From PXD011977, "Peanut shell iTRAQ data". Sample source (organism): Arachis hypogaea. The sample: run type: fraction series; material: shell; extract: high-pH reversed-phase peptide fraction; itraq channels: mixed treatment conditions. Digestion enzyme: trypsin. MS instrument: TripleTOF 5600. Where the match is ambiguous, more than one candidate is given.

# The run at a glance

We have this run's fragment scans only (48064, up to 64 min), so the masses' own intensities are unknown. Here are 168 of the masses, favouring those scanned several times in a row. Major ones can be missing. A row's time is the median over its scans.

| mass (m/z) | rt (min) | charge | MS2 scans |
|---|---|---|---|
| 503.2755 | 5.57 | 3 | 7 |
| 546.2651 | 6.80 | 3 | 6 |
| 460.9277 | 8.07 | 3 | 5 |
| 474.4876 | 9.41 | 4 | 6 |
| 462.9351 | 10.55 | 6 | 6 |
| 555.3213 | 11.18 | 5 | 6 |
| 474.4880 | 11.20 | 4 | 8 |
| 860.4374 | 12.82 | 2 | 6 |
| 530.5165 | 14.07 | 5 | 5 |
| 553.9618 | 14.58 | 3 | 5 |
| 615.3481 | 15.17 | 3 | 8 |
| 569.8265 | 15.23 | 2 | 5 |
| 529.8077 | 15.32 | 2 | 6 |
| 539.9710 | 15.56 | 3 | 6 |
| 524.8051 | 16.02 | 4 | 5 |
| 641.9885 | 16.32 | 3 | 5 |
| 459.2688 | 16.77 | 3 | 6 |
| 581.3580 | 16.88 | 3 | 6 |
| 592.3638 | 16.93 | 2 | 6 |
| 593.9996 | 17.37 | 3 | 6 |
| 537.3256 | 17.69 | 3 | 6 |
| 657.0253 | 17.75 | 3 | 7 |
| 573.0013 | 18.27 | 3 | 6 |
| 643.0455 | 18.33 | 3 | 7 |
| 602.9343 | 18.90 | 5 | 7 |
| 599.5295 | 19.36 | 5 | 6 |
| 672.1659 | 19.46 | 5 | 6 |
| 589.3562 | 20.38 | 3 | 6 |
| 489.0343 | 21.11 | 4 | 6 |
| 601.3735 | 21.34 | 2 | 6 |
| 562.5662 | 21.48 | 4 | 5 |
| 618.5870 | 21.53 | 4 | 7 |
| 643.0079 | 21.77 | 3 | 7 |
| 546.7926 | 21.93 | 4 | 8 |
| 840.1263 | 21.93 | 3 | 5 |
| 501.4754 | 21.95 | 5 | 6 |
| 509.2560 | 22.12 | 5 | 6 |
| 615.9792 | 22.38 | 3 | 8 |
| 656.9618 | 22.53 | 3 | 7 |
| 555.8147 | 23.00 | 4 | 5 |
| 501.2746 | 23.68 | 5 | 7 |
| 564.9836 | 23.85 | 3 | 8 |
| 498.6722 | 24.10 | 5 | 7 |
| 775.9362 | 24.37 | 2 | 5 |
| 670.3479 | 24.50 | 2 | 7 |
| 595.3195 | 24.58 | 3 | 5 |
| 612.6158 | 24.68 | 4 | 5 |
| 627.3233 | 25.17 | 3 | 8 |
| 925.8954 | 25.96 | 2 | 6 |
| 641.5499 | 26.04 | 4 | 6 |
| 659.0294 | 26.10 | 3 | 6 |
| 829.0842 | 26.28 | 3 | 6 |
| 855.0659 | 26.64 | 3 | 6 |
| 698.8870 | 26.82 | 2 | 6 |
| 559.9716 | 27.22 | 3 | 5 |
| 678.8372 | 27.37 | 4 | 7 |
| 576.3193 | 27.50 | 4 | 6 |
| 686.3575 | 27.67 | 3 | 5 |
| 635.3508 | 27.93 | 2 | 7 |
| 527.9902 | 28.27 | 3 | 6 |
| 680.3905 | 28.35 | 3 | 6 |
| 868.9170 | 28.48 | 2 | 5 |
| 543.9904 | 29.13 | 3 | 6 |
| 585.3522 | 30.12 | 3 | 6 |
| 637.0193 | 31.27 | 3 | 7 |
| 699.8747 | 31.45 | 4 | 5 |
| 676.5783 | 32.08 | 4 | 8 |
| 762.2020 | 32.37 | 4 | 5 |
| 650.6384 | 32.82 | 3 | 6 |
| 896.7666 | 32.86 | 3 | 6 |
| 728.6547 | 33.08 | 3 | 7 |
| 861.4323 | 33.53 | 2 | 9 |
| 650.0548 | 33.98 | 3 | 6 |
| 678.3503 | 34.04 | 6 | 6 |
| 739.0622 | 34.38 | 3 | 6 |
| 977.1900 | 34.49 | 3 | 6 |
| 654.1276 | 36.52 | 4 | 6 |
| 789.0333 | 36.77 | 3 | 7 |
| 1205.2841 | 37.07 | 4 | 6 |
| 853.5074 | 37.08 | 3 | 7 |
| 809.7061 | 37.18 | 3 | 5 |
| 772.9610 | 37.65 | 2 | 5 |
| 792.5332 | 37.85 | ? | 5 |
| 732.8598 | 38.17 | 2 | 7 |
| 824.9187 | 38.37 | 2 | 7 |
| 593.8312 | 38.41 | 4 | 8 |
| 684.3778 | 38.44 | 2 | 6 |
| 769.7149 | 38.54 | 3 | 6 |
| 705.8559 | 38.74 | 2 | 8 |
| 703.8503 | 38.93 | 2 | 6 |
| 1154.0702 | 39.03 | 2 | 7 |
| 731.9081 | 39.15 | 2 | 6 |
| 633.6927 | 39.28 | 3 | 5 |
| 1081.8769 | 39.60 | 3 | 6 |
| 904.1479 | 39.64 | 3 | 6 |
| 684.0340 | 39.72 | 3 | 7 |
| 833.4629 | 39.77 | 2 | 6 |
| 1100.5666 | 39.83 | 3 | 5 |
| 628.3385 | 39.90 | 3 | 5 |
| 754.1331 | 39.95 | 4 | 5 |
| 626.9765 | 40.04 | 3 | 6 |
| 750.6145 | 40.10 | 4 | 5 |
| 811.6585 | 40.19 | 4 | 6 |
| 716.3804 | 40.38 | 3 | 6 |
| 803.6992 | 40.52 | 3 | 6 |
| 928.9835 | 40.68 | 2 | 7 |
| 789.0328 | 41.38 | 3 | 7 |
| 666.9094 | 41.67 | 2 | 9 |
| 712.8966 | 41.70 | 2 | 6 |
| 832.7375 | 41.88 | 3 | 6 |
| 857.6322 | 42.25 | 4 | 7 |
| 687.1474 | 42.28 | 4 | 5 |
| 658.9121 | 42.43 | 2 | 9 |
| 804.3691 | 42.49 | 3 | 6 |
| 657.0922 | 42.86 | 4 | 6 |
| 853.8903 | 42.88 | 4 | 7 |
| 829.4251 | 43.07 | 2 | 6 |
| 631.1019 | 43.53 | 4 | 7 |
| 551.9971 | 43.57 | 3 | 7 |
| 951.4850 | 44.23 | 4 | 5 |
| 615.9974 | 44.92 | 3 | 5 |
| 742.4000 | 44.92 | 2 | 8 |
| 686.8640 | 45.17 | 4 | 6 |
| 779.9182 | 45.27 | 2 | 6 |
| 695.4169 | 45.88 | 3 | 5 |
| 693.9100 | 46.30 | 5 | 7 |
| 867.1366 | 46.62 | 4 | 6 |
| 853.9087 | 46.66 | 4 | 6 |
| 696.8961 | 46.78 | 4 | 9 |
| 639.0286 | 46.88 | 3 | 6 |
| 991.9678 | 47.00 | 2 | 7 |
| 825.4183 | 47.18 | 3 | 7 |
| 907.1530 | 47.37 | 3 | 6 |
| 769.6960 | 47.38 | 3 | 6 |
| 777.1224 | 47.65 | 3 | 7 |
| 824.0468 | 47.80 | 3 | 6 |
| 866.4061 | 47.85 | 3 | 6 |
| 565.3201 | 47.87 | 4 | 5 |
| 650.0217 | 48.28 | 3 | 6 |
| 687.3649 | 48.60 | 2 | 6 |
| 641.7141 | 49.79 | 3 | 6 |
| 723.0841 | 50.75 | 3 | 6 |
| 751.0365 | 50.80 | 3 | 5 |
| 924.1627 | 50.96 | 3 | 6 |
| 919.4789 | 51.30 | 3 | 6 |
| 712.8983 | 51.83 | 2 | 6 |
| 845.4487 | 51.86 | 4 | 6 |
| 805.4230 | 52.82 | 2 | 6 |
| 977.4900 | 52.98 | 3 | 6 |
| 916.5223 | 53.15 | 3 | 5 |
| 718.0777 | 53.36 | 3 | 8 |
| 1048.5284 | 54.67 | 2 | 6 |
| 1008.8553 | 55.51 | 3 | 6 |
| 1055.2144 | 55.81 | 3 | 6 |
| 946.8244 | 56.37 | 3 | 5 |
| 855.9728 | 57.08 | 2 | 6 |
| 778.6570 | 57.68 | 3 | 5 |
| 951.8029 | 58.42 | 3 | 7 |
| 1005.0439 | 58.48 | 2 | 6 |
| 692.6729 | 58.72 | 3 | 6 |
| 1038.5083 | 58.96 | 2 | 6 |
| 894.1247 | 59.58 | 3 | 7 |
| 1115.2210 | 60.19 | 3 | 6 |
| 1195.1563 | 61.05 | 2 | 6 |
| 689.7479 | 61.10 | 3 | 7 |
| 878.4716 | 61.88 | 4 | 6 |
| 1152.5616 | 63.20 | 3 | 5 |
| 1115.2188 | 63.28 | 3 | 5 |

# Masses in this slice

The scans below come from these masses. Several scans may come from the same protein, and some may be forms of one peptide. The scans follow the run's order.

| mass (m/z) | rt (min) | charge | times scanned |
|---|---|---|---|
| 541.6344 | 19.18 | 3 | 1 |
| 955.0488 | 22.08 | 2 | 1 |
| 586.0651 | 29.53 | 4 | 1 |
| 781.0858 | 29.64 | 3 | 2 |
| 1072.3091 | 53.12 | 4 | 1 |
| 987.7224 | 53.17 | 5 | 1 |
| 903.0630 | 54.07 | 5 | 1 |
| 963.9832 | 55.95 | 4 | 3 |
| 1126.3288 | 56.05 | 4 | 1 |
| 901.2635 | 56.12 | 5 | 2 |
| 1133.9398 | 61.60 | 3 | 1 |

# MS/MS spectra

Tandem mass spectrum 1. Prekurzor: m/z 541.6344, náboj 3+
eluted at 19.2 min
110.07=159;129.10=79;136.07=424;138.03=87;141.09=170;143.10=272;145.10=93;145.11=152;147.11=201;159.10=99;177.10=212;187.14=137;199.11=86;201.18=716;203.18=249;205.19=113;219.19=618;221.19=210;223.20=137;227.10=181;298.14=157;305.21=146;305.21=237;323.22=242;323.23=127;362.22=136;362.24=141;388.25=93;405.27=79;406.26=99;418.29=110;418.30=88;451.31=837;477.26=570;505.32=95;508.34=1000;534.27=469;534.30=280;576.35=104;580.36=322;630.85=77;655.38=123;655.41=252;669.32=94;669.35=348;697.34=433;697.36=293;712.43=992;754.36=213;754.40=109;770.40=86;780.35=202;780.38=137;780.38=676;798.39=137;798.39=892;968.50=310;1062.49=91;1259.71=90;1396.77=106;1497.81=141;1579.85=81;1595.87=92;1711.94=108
Match: [iTRAQ8plex]-GDGYTIGFGK[iTRAQ8plex]
Estimated probability: 0.99
Source protein: Fumarylacetoacetase (Ahy_A04g021130, A0A445DJF8)
Peak identities:
Imm-Y: 136.07
whole tag: 305.21
b1: 362.24
y1: 451.31
b2: 477.26
y2: 508.34
b3: 534.27
y3: 655.41
a4: 669.35
b4: 697.34
y4: 712.43
b5-H2O: 780.38
b5: 798.39
b7: 968.50

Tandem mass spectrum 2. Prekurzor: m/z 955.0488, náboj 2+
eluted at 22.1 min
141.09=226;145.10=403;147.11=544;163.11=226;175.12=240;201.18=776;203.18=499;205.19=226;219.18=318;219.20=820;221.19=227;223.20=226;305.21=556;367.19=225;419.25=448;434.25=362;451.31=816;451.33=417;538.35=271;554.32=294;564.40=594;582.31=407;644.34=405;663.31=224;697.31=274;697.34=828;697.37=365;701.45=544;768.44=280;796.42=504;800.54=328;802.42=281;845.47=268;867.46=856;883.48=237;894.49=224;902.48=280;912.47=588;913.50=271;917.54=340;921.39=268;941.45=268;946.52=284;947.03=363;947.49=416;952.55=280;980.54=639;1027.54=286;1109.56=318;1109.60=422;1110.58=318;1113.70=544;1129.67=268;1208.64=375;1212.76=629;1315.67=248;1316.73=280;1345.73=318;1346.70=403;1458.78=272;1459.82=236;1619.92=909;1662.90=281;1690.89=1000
Match: [iTRAQ8plex]-NYDVALEVHIK[iTRAQ8plex]
Estimated probability: 0.99
Source protein: Fumarylacetoacetase (Ahy_A04g021130, A0A445DJF8)
Peak identities:
whole tag: 305.21
b1: 419.25
y1: 451.31
a2: 554.32
y2: 564.40
b2: 582.31
b3: 697.34
y3: 701.45
b4: 796.42
y4: 800.54
b5: 867.46
b6: 980.54
b7: 1109.56
y7: 1113.70
b8: 1208.64
y8: 1212.76
b9: 1345.73
b10: 1458.78

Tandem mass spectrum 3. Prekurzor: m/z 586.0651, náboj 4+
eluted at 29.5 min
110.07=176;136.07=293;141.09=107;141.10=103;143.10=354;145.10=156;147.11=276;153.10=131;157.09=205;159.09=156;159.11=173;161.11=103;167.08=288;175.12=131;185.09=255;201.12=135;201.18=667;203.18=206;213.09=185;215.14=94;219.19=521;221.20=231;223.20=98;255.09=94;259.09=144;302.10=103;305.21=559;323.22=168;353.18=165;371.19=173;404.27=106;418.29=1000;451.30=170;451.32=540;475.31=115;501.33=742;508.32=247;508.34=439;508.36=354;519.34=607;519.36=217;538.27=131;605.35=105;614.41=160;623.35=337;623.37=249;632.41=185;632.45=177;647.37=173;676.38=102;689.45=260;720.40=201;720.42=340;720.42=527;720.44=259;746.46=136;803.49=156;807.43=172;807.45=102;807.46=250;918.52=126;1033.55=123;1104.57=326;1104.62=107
Match: [iTRAQ8plex]-LTLGGGN[Deamidated]N[Deamidated]AFPSVSPDGK[iTRAQ8plex]
Estimated probability: 0.99
Source protein: Dipeptidylpeptidase IV N-terminal domain-containing protein (Ahy_A08g038268, A0A445BT13)
Peak identities:
int. N[Deamidated]N[Deamidated]A: 302.10
whole tag: 305.21
int. PSVS: 371.19
b1: 418.29
y1: 451.32
b2-H2O: 501.33
y2: 508.34
b2: 519.34
y3-H2O: 605.35
b3-H2O: 614.41
y3: 623.37
b4: 689.45
y4: 720.42
b5: 746.46
b6: 803.49
y5: 807.45
b7: 918.52
b8: 1033.55
b9: 1104.57

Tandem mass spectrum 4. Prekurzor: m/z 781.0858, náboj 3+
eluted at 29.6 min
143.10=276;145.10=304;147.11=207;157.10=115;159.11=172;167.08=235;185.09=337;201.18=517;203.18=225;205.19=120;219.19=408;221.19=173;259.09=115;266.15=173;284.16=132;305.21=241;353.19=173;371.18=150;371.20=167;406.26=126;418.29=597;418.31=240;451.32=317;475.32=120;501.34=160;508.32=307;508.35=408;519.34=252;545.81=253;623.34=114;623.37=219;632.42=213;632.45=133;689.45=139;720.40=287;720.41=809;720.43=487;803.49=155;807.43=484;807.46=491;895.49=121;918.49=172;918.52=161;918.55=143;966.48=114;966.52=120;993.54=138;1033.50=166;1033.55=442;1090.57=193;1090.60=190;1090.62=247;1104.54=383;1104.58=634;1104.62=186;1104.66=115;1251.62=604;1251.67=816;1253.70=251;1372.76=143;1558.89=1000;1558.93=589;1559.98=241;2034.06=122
Same neutral mass as scan 3, in a different charge state and at about the same time. Recurring here: scan 3's b7, b8, b9, y1, y2, y3, y4 and y5.
Match: [iTRAQ8plex]-LTLGGGN[Deamidated]N[Deamidated]AFPSVSPDGK[iTRAQ8plex]
Estimated probability: 0.99
Source protein: Dipeptidylpeptidase IV N-terminal domain-containing protein (Ahy_A08g038268, A0A445BT13)
Peak identities:
int. PSV-H2O: 266.15
int. PSV: 284.16
whole tag: 305.21
b1: 418.29
y1: 451.32
b2-H2O: 501.34
y2: 508.35
b2: 519.34
y8^2: 545.81
y3: 623.37
b3: 632.42
b4: 689.45
y4: 720.41
b6: 803.49
y5: 807.46
b7: 918.52
y7: 993.54
b8: 1033.55
y8: 1090.60
b9: 1104.58

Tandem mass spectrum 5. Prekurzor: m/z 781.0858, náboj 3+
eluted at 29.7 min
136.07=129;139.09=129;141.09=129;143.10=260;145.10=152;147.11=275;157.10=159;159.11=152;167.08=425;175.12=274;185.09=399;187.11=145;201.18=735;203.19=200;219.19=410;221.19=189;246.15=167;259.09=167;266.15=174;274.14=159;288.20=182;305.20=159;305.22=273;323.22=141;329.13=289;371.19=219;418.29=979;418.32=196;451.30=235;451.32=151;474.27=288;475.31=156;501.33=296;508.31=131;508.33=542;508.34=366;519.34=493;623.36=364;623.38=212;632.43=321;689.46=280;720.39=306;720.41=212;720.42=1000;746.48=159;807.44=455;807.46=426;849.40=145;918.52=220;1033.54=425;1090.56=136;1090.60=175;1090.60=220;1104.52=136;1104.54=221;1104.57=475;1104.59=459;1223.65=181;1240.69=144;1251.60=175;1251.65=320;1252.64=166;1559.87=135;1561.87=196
The same precursor as scan 4 and at about the same time. Shared peaks include scan 4's b8, b9, y1, y2, y3, y4, y5 and y8.
Match: [iTRAQ8plex]-LTLGGGN[Deamidated]N[Deamidated]AFPSVSPDGK[iTRAQ8plex]
Estimated probability: 0.98
Source protein: Dipeptidylpeptidase IV N-terminal domain-containing protein (Ahy_A08g038268, A0A445BT13)
Peak identities:
int. SVS: 274.14
int. PSVS: 371.19
b1: 418.29
y1: 451.32
b2-H2O: 501.33
y2: 508.34
b2: 519.34
y3: 623.36
b3: 632.43
b4: 689.46
y4: 720.42
b5: 746.48
y5: 807.46
b7: 918.52
b8: 1033.54
y8: 1090.60
b9: 1104.59
b10: 1251.65

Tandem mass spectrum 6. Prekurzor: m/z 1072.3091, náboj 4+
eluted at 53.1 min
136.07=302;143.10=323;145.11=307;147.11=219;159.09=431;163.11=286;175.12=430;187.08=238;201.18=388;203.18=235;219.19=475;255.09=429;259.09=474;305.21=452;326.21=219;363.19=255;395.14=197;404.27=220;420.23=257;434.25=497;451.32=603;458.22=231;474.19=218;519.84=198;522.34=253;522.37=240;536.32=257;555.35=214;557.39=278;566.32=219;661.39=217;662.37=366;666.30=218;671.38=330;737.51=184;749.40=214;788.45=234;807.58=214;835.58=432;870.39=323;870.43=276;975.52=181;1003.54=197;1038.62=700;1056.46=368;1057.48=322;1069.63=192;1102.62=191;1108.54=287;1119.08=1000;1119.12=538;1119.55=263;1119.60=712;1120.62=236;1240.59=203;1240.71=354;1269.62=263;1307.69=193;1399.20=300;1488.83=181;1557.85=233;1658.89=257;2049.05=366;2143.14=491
Match: [iTRAQ8plex]-K[iTRAQ8plex]VSDAMTFSTAWDPVRPGIIYTALGEGFSSESTR picked at isotope +1
Estimated probability: 0.90
Source protein: Dipeptidylpeptidase IV N-terminal domain-containing protein (Ahy_A08g038268, A0A445BT13)
Peak identities:
y1: 175.12
whole tag: 305.21
y3: 363.19
b5^2: 555.35
b7-H2O^2: 662.37
y6: 666.30
b7^2: 671.38
b1: 737.51
b9^2: 788.45
y8: 870.39
y24^3: 870.43
b4: 1038.62
y10: 1056.46
y21^2: 1119.08
y12: 1240.59
b6: 1240.71
y23^2: 1269.62
y26^2: 1399.20
b8: 1488.83
b9-H2O: 1557.85
b10-H2O: 1658.89
b13: 2049.05

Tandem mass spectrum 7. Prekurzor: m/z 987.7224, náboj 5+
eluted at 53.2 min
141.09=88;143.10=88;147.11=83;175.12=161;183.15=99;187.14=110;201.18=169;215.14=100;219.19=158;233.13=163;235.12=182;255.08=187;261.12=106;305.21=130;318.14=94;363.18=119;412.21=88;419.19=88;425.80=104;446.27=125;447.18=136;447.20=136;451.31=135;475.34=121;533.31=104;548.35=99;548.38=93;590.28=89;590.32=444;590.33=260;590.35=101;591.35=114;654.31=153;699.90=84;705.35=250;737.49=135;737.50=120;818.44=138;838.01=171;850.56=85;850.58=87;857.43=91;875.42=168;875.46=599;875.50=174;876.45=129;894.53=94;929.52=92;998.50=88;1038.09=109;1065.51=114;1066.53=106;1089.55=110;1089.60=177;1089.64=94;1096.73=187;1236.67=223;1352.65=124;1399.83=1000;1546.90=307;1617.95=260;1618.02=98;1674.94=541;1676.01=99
Match: [iTRAQ8plex]-K[iTRAQ8plex]IVFTSDFAGISAEPISNPHQYQPYGEIFTIGLDGSGLTR
Estimated probability: 0.90
Source protein: Dipeptidylpeptidase IV N-terminal domain-containing protein (Ahy_A08g038268, A0A445BT13)
Peak identities:
y1: 175.12
int. TI-CO: 187.14
int. TI: 215.14
int. PY-CO: 233.13
int. PH: 235.12
int. PY: 261.12
whole tag: 305.21
int. PYG: 318.14
b2^2: 425.80
y4: 446.27
b3^2: 475.34
y5: 533.31
y6: 590.33
y7: 705.35
y8: 818.44
b2: 850.58
y9-H2O: 857.43
y9: 875.46
b11^2: 894.53
b12-NH3^2: 929.52
b14^2: 1038.09
y11: 1089.60
b4: 1096.73
y12: 1236.67
b7: 1399.83
b8: 1546.90
b9: 1617.95
b10: 1674.94

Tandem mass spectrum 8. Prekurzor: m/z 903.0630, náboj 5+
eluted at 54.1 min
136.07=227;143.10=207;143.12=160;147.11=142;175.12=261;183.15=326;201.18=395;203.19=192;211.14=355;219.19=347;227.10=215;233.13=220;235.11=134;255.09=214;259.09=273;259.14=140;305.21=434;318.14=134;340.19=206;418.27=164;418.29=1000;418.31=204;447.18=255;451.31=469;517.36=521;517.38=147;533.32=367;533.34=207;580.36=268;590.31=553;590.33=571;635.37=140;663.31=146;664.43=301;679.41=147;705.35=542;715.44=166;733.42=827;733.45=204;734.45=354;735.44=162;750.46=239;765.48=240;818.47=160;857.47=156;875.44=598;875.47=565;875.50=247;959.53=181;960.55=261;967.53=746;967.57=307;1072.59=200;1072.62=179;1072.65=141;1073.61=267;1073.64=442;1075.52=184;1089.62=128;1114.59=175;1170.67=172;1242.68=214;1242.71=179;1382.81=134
Match: [iTRAQ8plex]-IVFTSDFAGISAEPISNPHHYQPYGEIFTIGLDGSGLTR
Estimated probability: 0.90
Source protein: a variant or close relative of Dipeptidylpeptidase IV N-terminal domain-containing protein (Ahy_A08g038268, A0A445BT13)
Peak identities:
Imm-Y: 136.07
y1: 175.12
y2-NH3: 259.14
whole tag: 305.21
int. PYG: 318.14
b1: 418.29
int. PYGE: 447.18
b2: 517.36
y6: 590.33
b3: 664.43
y7: 705.35
b4: 765.48
y9: 875.47
b6: 967.53
b9: 1242.68

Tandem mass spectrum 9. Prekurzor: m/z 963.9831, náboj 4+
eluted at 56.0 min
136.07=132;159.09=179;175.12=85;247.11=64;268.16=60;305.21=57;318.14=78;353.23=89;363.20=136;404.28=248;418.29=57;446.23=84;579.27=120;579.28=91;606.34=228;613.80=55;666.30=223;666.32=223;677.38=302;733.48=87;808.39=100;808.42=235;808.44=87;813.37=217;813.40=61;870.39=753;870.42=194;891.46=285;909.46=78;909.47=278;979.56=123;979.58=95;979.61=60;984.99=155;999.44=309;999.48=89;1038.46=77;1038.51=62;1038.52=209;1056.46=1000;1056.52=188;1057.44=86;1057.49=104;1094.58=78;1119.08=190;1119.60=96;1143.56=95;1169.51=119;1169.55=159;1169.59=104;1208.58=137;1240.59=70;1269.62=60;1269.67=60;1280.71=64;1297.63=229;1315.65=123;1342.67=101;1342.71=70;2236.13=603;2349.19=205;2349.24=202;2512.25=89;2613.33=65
Match: [iTRAQ8plex]-VSDAMTFSTAWDPVRPGIIYTALGEGFSSESTR
Estimated probability: 0.99
Source protein: Dipeptidylpeptidase IV N-terminal domain-containing protein (Ahy_A08g038268, A0A445BT13)
Peak identities:
Imm-Y: 136.07
Imm-W: 159.09
y1: 175.12
int. PGI: 268.16
int. PVR: 353.23
y3: 363.20
b1: 404.28
y5: 579.27
b3: 606.34
y6: 666.30
b4: 677.38
b5: 808.42
y7: 813.37
y8: 870.39
y24^3: 870.42
b6-H2O: 891.46
b6: 909.47
b15^2: 984.99
y9: 999.44
y10-H2O: 1038.46
b7-H2O: 1038.52
y10: 1056.46
b7: 1056.52
y21^2: 1119.08
b8: 1143.56
y11: 1169.55
y12: 1240.59
y23^2: 1269.62
b10-H2O: 1297.63
b10: 1315.65
b22^2: 1342.67
b18: 2236.13
b19: 2349.24
b20: 2512.25
b21: 2613.33

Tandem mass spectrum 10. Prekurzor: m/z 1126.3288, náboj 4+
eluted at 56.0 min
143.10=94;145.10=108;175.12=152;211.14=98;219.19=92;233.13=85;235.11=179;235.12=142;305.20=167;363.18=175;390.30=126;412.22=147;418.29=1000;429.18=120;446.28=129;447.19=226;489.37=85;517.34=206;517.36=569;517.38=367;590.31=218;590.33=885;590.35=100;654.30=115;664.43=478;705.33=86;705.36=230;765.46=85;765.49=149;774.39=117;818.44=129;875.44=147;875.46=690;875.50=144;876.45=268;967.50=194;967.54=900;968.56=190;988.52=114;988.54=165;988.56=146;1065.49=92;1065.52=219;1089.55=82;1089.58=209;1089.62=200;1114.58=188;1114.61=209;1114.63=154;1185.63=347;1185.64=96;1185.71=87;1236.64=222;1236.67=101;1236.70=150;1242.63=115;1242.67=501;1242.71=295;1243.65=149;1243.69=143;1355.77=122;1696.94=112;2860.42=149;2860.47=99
Compared with scan 7, this peptide measures about 432.29 Da lighter. Recurring here: that scan's y1, y4, y6, y7, y8, y9, y11 and y12. Moved by the same mass: that scan's b2 to 418.29 (b1 here), b7 to 967.54 (b6 here), b8 to 1114.61 (b7 here), b9 to 1185.64 (b8 here), b10 to 1242.67 (b9 here).
Match: [iTRAQ8plex]-IVFTSDFAGISAEPISNPHQYQPYGEIFTIGLDGSGLTR
Estimated probability: 0.99
Source protein: Dipeptidylpeptidase IV N-terminal domain-containing protein (Ahy_A08g038268, A0A445BT13)
Peak identities:
y1: 175.12
a1: 390.30
b1: 418.29
y4: 446.28
int. PYGE: 447.19
a2: 489.37
b2: 517.36
y6: 590.33
int. PHQYQ: 654.30
b3: 664.43
y7: 705.36
b4: 765.49
y8: 818.44
y9: 875.46
b6: 967.54
y10: 988.54
y11: 1089.58
b7: 1114.61
b8: 1185.64
y12: 1236.67
b9: 1242.67
b10: 1355.77
y26: 2860.42

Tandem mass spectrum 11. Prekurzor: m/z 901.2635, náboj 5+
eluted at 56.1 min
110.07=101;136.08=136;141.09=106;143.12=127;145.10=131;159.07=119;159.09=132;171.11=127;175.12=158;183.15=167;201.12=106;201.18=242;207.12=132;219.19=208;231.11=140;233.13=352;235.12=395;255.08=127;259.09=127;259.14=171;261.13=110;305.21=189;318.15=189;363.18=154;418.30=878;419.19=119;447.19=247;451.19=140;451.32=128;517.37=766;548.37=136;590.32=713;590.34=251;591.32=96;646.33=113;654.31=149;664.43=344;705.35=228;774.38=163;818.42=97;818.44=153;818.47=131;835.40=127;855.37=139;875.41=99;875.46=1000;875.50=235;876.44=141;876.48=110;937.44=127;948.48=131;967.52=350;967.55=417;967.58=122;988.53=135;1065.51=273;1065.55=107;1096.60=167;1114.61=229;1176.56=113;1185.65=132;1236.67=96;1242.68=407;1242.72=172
Same neutral mass as scan 10, at another charge and at about the same time. Recurring here: scan 10's b8, b9, y6, y7, y8, y9, y10 and y12.
Match: [iTRAQ8plex]-IVFTSDFAGISAEPISNPHQYQPYGEIFTIGLDGSGLTR
Estimated probability: 0.90
Source protein: Dipeptidylpeptidase IV N-terminal domain-containing protein (Ahy_A08g038268, A0A445BT13)
Peak identities:
Imm-H: 110.07
Imm-Y: 136.08
int. GI-CO: 143.12
int. GI: 171.11
int. IS: 201.12
y2-NH3: 259.14
whole tag: 305.21
int. PHQ: 363.18
b1: 418.30
int. PYGE: 447.19
b2: 517.37
y6: 590.32
int. PISNPH: 646.33
b3: 664.43
y7: 705.35
y8: 818.44
y9: 875.46
b6: 967.55
y10: 988.53
b7-H2O: 1096.60
b7: 1114.61
y21^2: 1176.56
b8: 1185.65
y12: 1236.67
b9: 1242.68

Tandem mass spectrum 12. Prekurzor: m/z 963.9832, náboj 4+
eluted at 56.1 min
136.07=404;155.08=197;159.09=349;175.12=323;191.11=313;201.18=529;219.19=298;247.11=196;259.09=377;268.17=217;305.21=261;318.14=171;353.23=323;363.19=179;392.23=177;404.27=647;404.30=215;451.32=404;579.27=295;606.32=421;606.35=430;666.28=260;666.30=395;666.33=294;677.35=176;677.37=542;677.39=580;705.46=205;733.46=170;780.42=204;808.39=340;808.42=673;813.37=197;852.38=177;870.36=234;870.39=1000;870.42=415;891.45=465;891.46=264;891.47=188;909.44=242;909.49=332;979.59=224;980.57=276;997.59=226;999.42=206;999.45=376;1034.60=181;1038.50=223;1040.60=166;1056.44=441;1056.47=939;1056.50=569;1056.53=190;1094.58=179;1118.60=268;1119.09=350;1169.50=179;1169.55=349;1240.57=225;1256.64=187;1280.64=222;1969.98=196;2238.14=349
Same precursor as scan 9 and at about the same time. Recurring here: that scan's y7, y8, y9, y10, y11, y12, y21^2 and y24^3.
Match: [iTRAQ8plex]-VSDAMTFSTAWDPVRPGIIYTALGEGFSSESTR
Estimated probability: 0.99
Source protein: Dipeptidylpeptidase IV N-terminal domain-containing protein (Ahy_A08g038268, A0A445BT13)
Peak identities:
Imm-Y: 136.07
Imm-W: 159.09
y1: 175.12
int. PGI: 268.17
y3: 363.19
y5: 579.27
b3: 606.35
y6: 666.30
b4: 677.37
a5: 780.42
b5: 808.42
y7: 813.37
y8-H2O: 852.38
y8: 870.39
y24^3: 870.42
b6-H2O: 891.45
y9: 999.42
b7-H2O: 1038.50
y10: 1056.47
b7: 1056.53
y21^2: 1119.09
y11: 1169.55
y12: 1240.57
b20^2: 1256.64

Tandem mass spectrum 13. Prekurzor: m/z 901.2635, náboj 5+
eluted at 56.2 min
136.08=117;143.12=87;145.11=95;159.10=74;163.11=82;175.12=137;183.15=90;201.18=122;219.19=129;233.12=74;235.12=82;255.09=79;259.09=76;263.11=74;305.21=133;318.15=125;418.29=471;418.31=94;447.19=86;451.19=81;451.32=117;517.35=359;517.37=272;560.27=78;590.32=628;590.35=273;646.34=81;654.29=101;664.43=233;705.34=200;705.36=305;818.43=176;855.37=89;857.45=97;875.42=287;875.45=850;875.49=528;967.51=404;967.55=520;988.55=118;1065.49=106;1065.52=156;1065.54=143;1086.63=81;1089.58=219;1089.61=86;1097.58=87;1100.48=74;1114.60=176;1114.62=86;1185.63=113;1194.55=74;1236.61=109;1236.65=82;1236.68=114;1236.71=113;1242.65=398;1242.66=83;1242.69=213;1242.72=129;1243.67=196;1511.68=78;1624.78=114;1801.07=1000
The same precursor as scan 11 and at about the same time. Shared peaks include that scan's b8, b9, y6, y7, y8, y9, y10 and y12.
Match: [iTRAQ8plex]-IVFTSDFAGISAEPISNPHQYQPYGEIFTIGLDGSGLTR
Estimated probability: 0.90
Source protein: Dipeptidylpeptidase IV N-terminal domain-containing protein (Ahy_A08g038268, A0A445BT13)
Peak identities:
Imm-Y: 136.08
y1: 175.12
whole tag: 305.21
b1: 418.29
b2: 517.35
y6: 590.32
int. PHQYQ: 654.29
b3: 664.43
y7: 705.34
y8: 818.43
y9-H2O: 857.45
y9: 875.45
y10: 988.55
y11: 1089.58
b7: 1114.60
b8: 1185.63
y12: 1236.65
b9: 1242.66
b27-H2O^2: 1624.78

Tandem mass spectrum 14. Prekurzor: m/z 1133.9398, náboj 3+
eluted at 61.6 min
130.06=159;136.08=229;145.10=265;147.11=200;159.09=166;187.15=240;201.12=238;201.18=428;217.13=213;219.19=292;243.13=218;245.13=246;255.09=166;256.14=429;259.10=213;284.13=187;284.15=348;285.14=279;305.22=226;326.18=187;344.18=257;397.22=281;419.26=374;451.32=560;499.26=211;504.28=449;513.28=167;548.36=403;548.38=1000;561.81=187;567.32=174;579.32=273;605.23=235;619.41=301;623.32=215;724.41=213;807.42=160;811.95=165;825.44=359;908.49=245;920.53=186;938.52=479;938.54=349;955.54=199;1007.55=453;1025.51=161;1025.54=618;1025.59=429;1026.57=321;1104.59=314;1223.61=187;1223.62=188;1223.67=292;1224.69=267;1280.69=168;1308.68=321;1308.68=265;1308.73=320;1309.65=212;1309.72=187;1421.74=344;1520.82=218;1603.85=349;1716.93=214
Match: [iTRAQ8plex]-NFGTTISPWIVTLEALEPFAC[Carbamidomethyl]EAPK[iTRAQ8plex]
Estimated probability: 0.90
Source protein: Fumarylacetoacetase (Ahy_A04g021130, A0A445DJF8)
Peak identities:
Imm-W: 159.09
b1: 419.26
y1: 451.32
y2: 548.38
int. PFAC[Carbamidomethyl]E: 605.23
y3: 619.41
b5-H2O: 807.42
b5: 825.44
y5: 908.49
b6-H2O: 920.53
b6: 938.52
b7-H2O: 1007.55
b7: 1025.54
b8-H2O: 1104.59
y8: 1223.62
a9: 1280.69
b9: 1308.68
b11: 1520.82
b12-H2O: 1603.85

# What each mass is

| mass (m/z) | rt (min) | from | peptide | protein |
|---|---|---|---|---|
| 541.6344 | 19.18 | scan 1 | [iTRAQ8plex]-GDGYTIGFGK[iTRAQ8plex] | Fumarylacetoacetase (A0A445DJF8) |
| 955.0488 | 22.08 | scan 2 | [iTRAQ8plex]-NYDVALEVHIK[iTRAQ8plex] | Fumarylacetoacetase (A0A445DJF8) |
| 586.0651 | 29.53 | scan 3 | [iTRAQ8plex]-LTLGGGN[Deamidated]N[Deamidated]AFPSVSPDGK[iTRAQ8plex] | Dipeptidylpeptidase IV N-terminal domain-containing protein (A0A445BT13) |
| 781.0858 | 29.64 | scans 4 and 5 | [iTRAQ8plex]-LTLGGGN[Deamidated]N[Deamidated]AFPSVSPDGK[iTRAQ8plex] | Dipeptidylpeptidase IV N-terminal domain-containing protein (A0A445BT13) |
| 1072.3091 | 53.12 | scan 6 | [iTRAQ8plex]-K[iTRAQ8plex]VSDAMTFSTAWDPVRPGIIYTALGEGFSSESTR picked at isotope +1 | Dipeptidylpeptidase IV N-terminal domain-containing protein (A0A445BT13) |
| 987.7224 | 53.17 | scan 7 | [iTRAQ8plex]-K[iTRAQ8plex]IVFTSDFAGISAEPISNPHQYQPYGEIFTIGLDGSGLTR | Dipeptidylpeptidase IV N-terminal domain-containing protein (A0A445BT13) |
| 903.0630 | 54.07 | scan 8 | [iTRAQ8plex]-IVFTSDFAGISAEPISNPHHYQPYGEIFTIGLDGSGLTR | a variant or close relative of Dipeptidylpeptidase IV N-terminal domain-containing protein (A0A445BT13) |
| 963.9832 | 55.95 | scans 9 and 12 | [iTRAQ8plex]-VSDAMTFSTAWDPVRPGIIYTALGEGFSSESTR | Dipeptidylpeptidase IV N-terminal domain-containing protein (A0A445BT13) |
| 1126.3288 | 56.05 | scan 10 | [iTRAQ8plex]-IVFTSDFAGISAEPISNPHQYQPYGEIFTIGLDGSGLTR | Dipeptidylpeptidase IV N-terminal domain-containing protein (A0A445BT13) |
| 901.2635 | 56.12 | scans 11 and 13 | [iTRAQ8plex]-IVFTSDFAGISAEPISNPHQYQPYGEIFTIGLDGSGLTR | Dipeptidylpeptidase IV N-terminal domain-containing protein (A0A445BT13) |
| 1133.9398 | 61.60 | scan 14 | [iTRAQ8plex]-NFGTTISPWIVTLEALEPFAC[Carbamidomethyl]EAPK[iTRAQ8plex] | Fumarylacetoacetase (A0A445DJF8) |

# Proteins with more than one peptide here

- Scans 1, 2 and 14: 3 peptides of Fumarylacetoacetase (Ahy_A04g021130, A0A445DJF8). These scans cover residues 258-282, 298-308 and 401-410 of its 420 residues.
- Scans 3, 4, 5, 6, 7, 8, 9, 10, 11, 12 and 13: 6 peptides of Dipeptidylpeptidase IV N-terminal domain-containing protein (Ahy_A08g038268, A0A445BT13) or of its close relatives.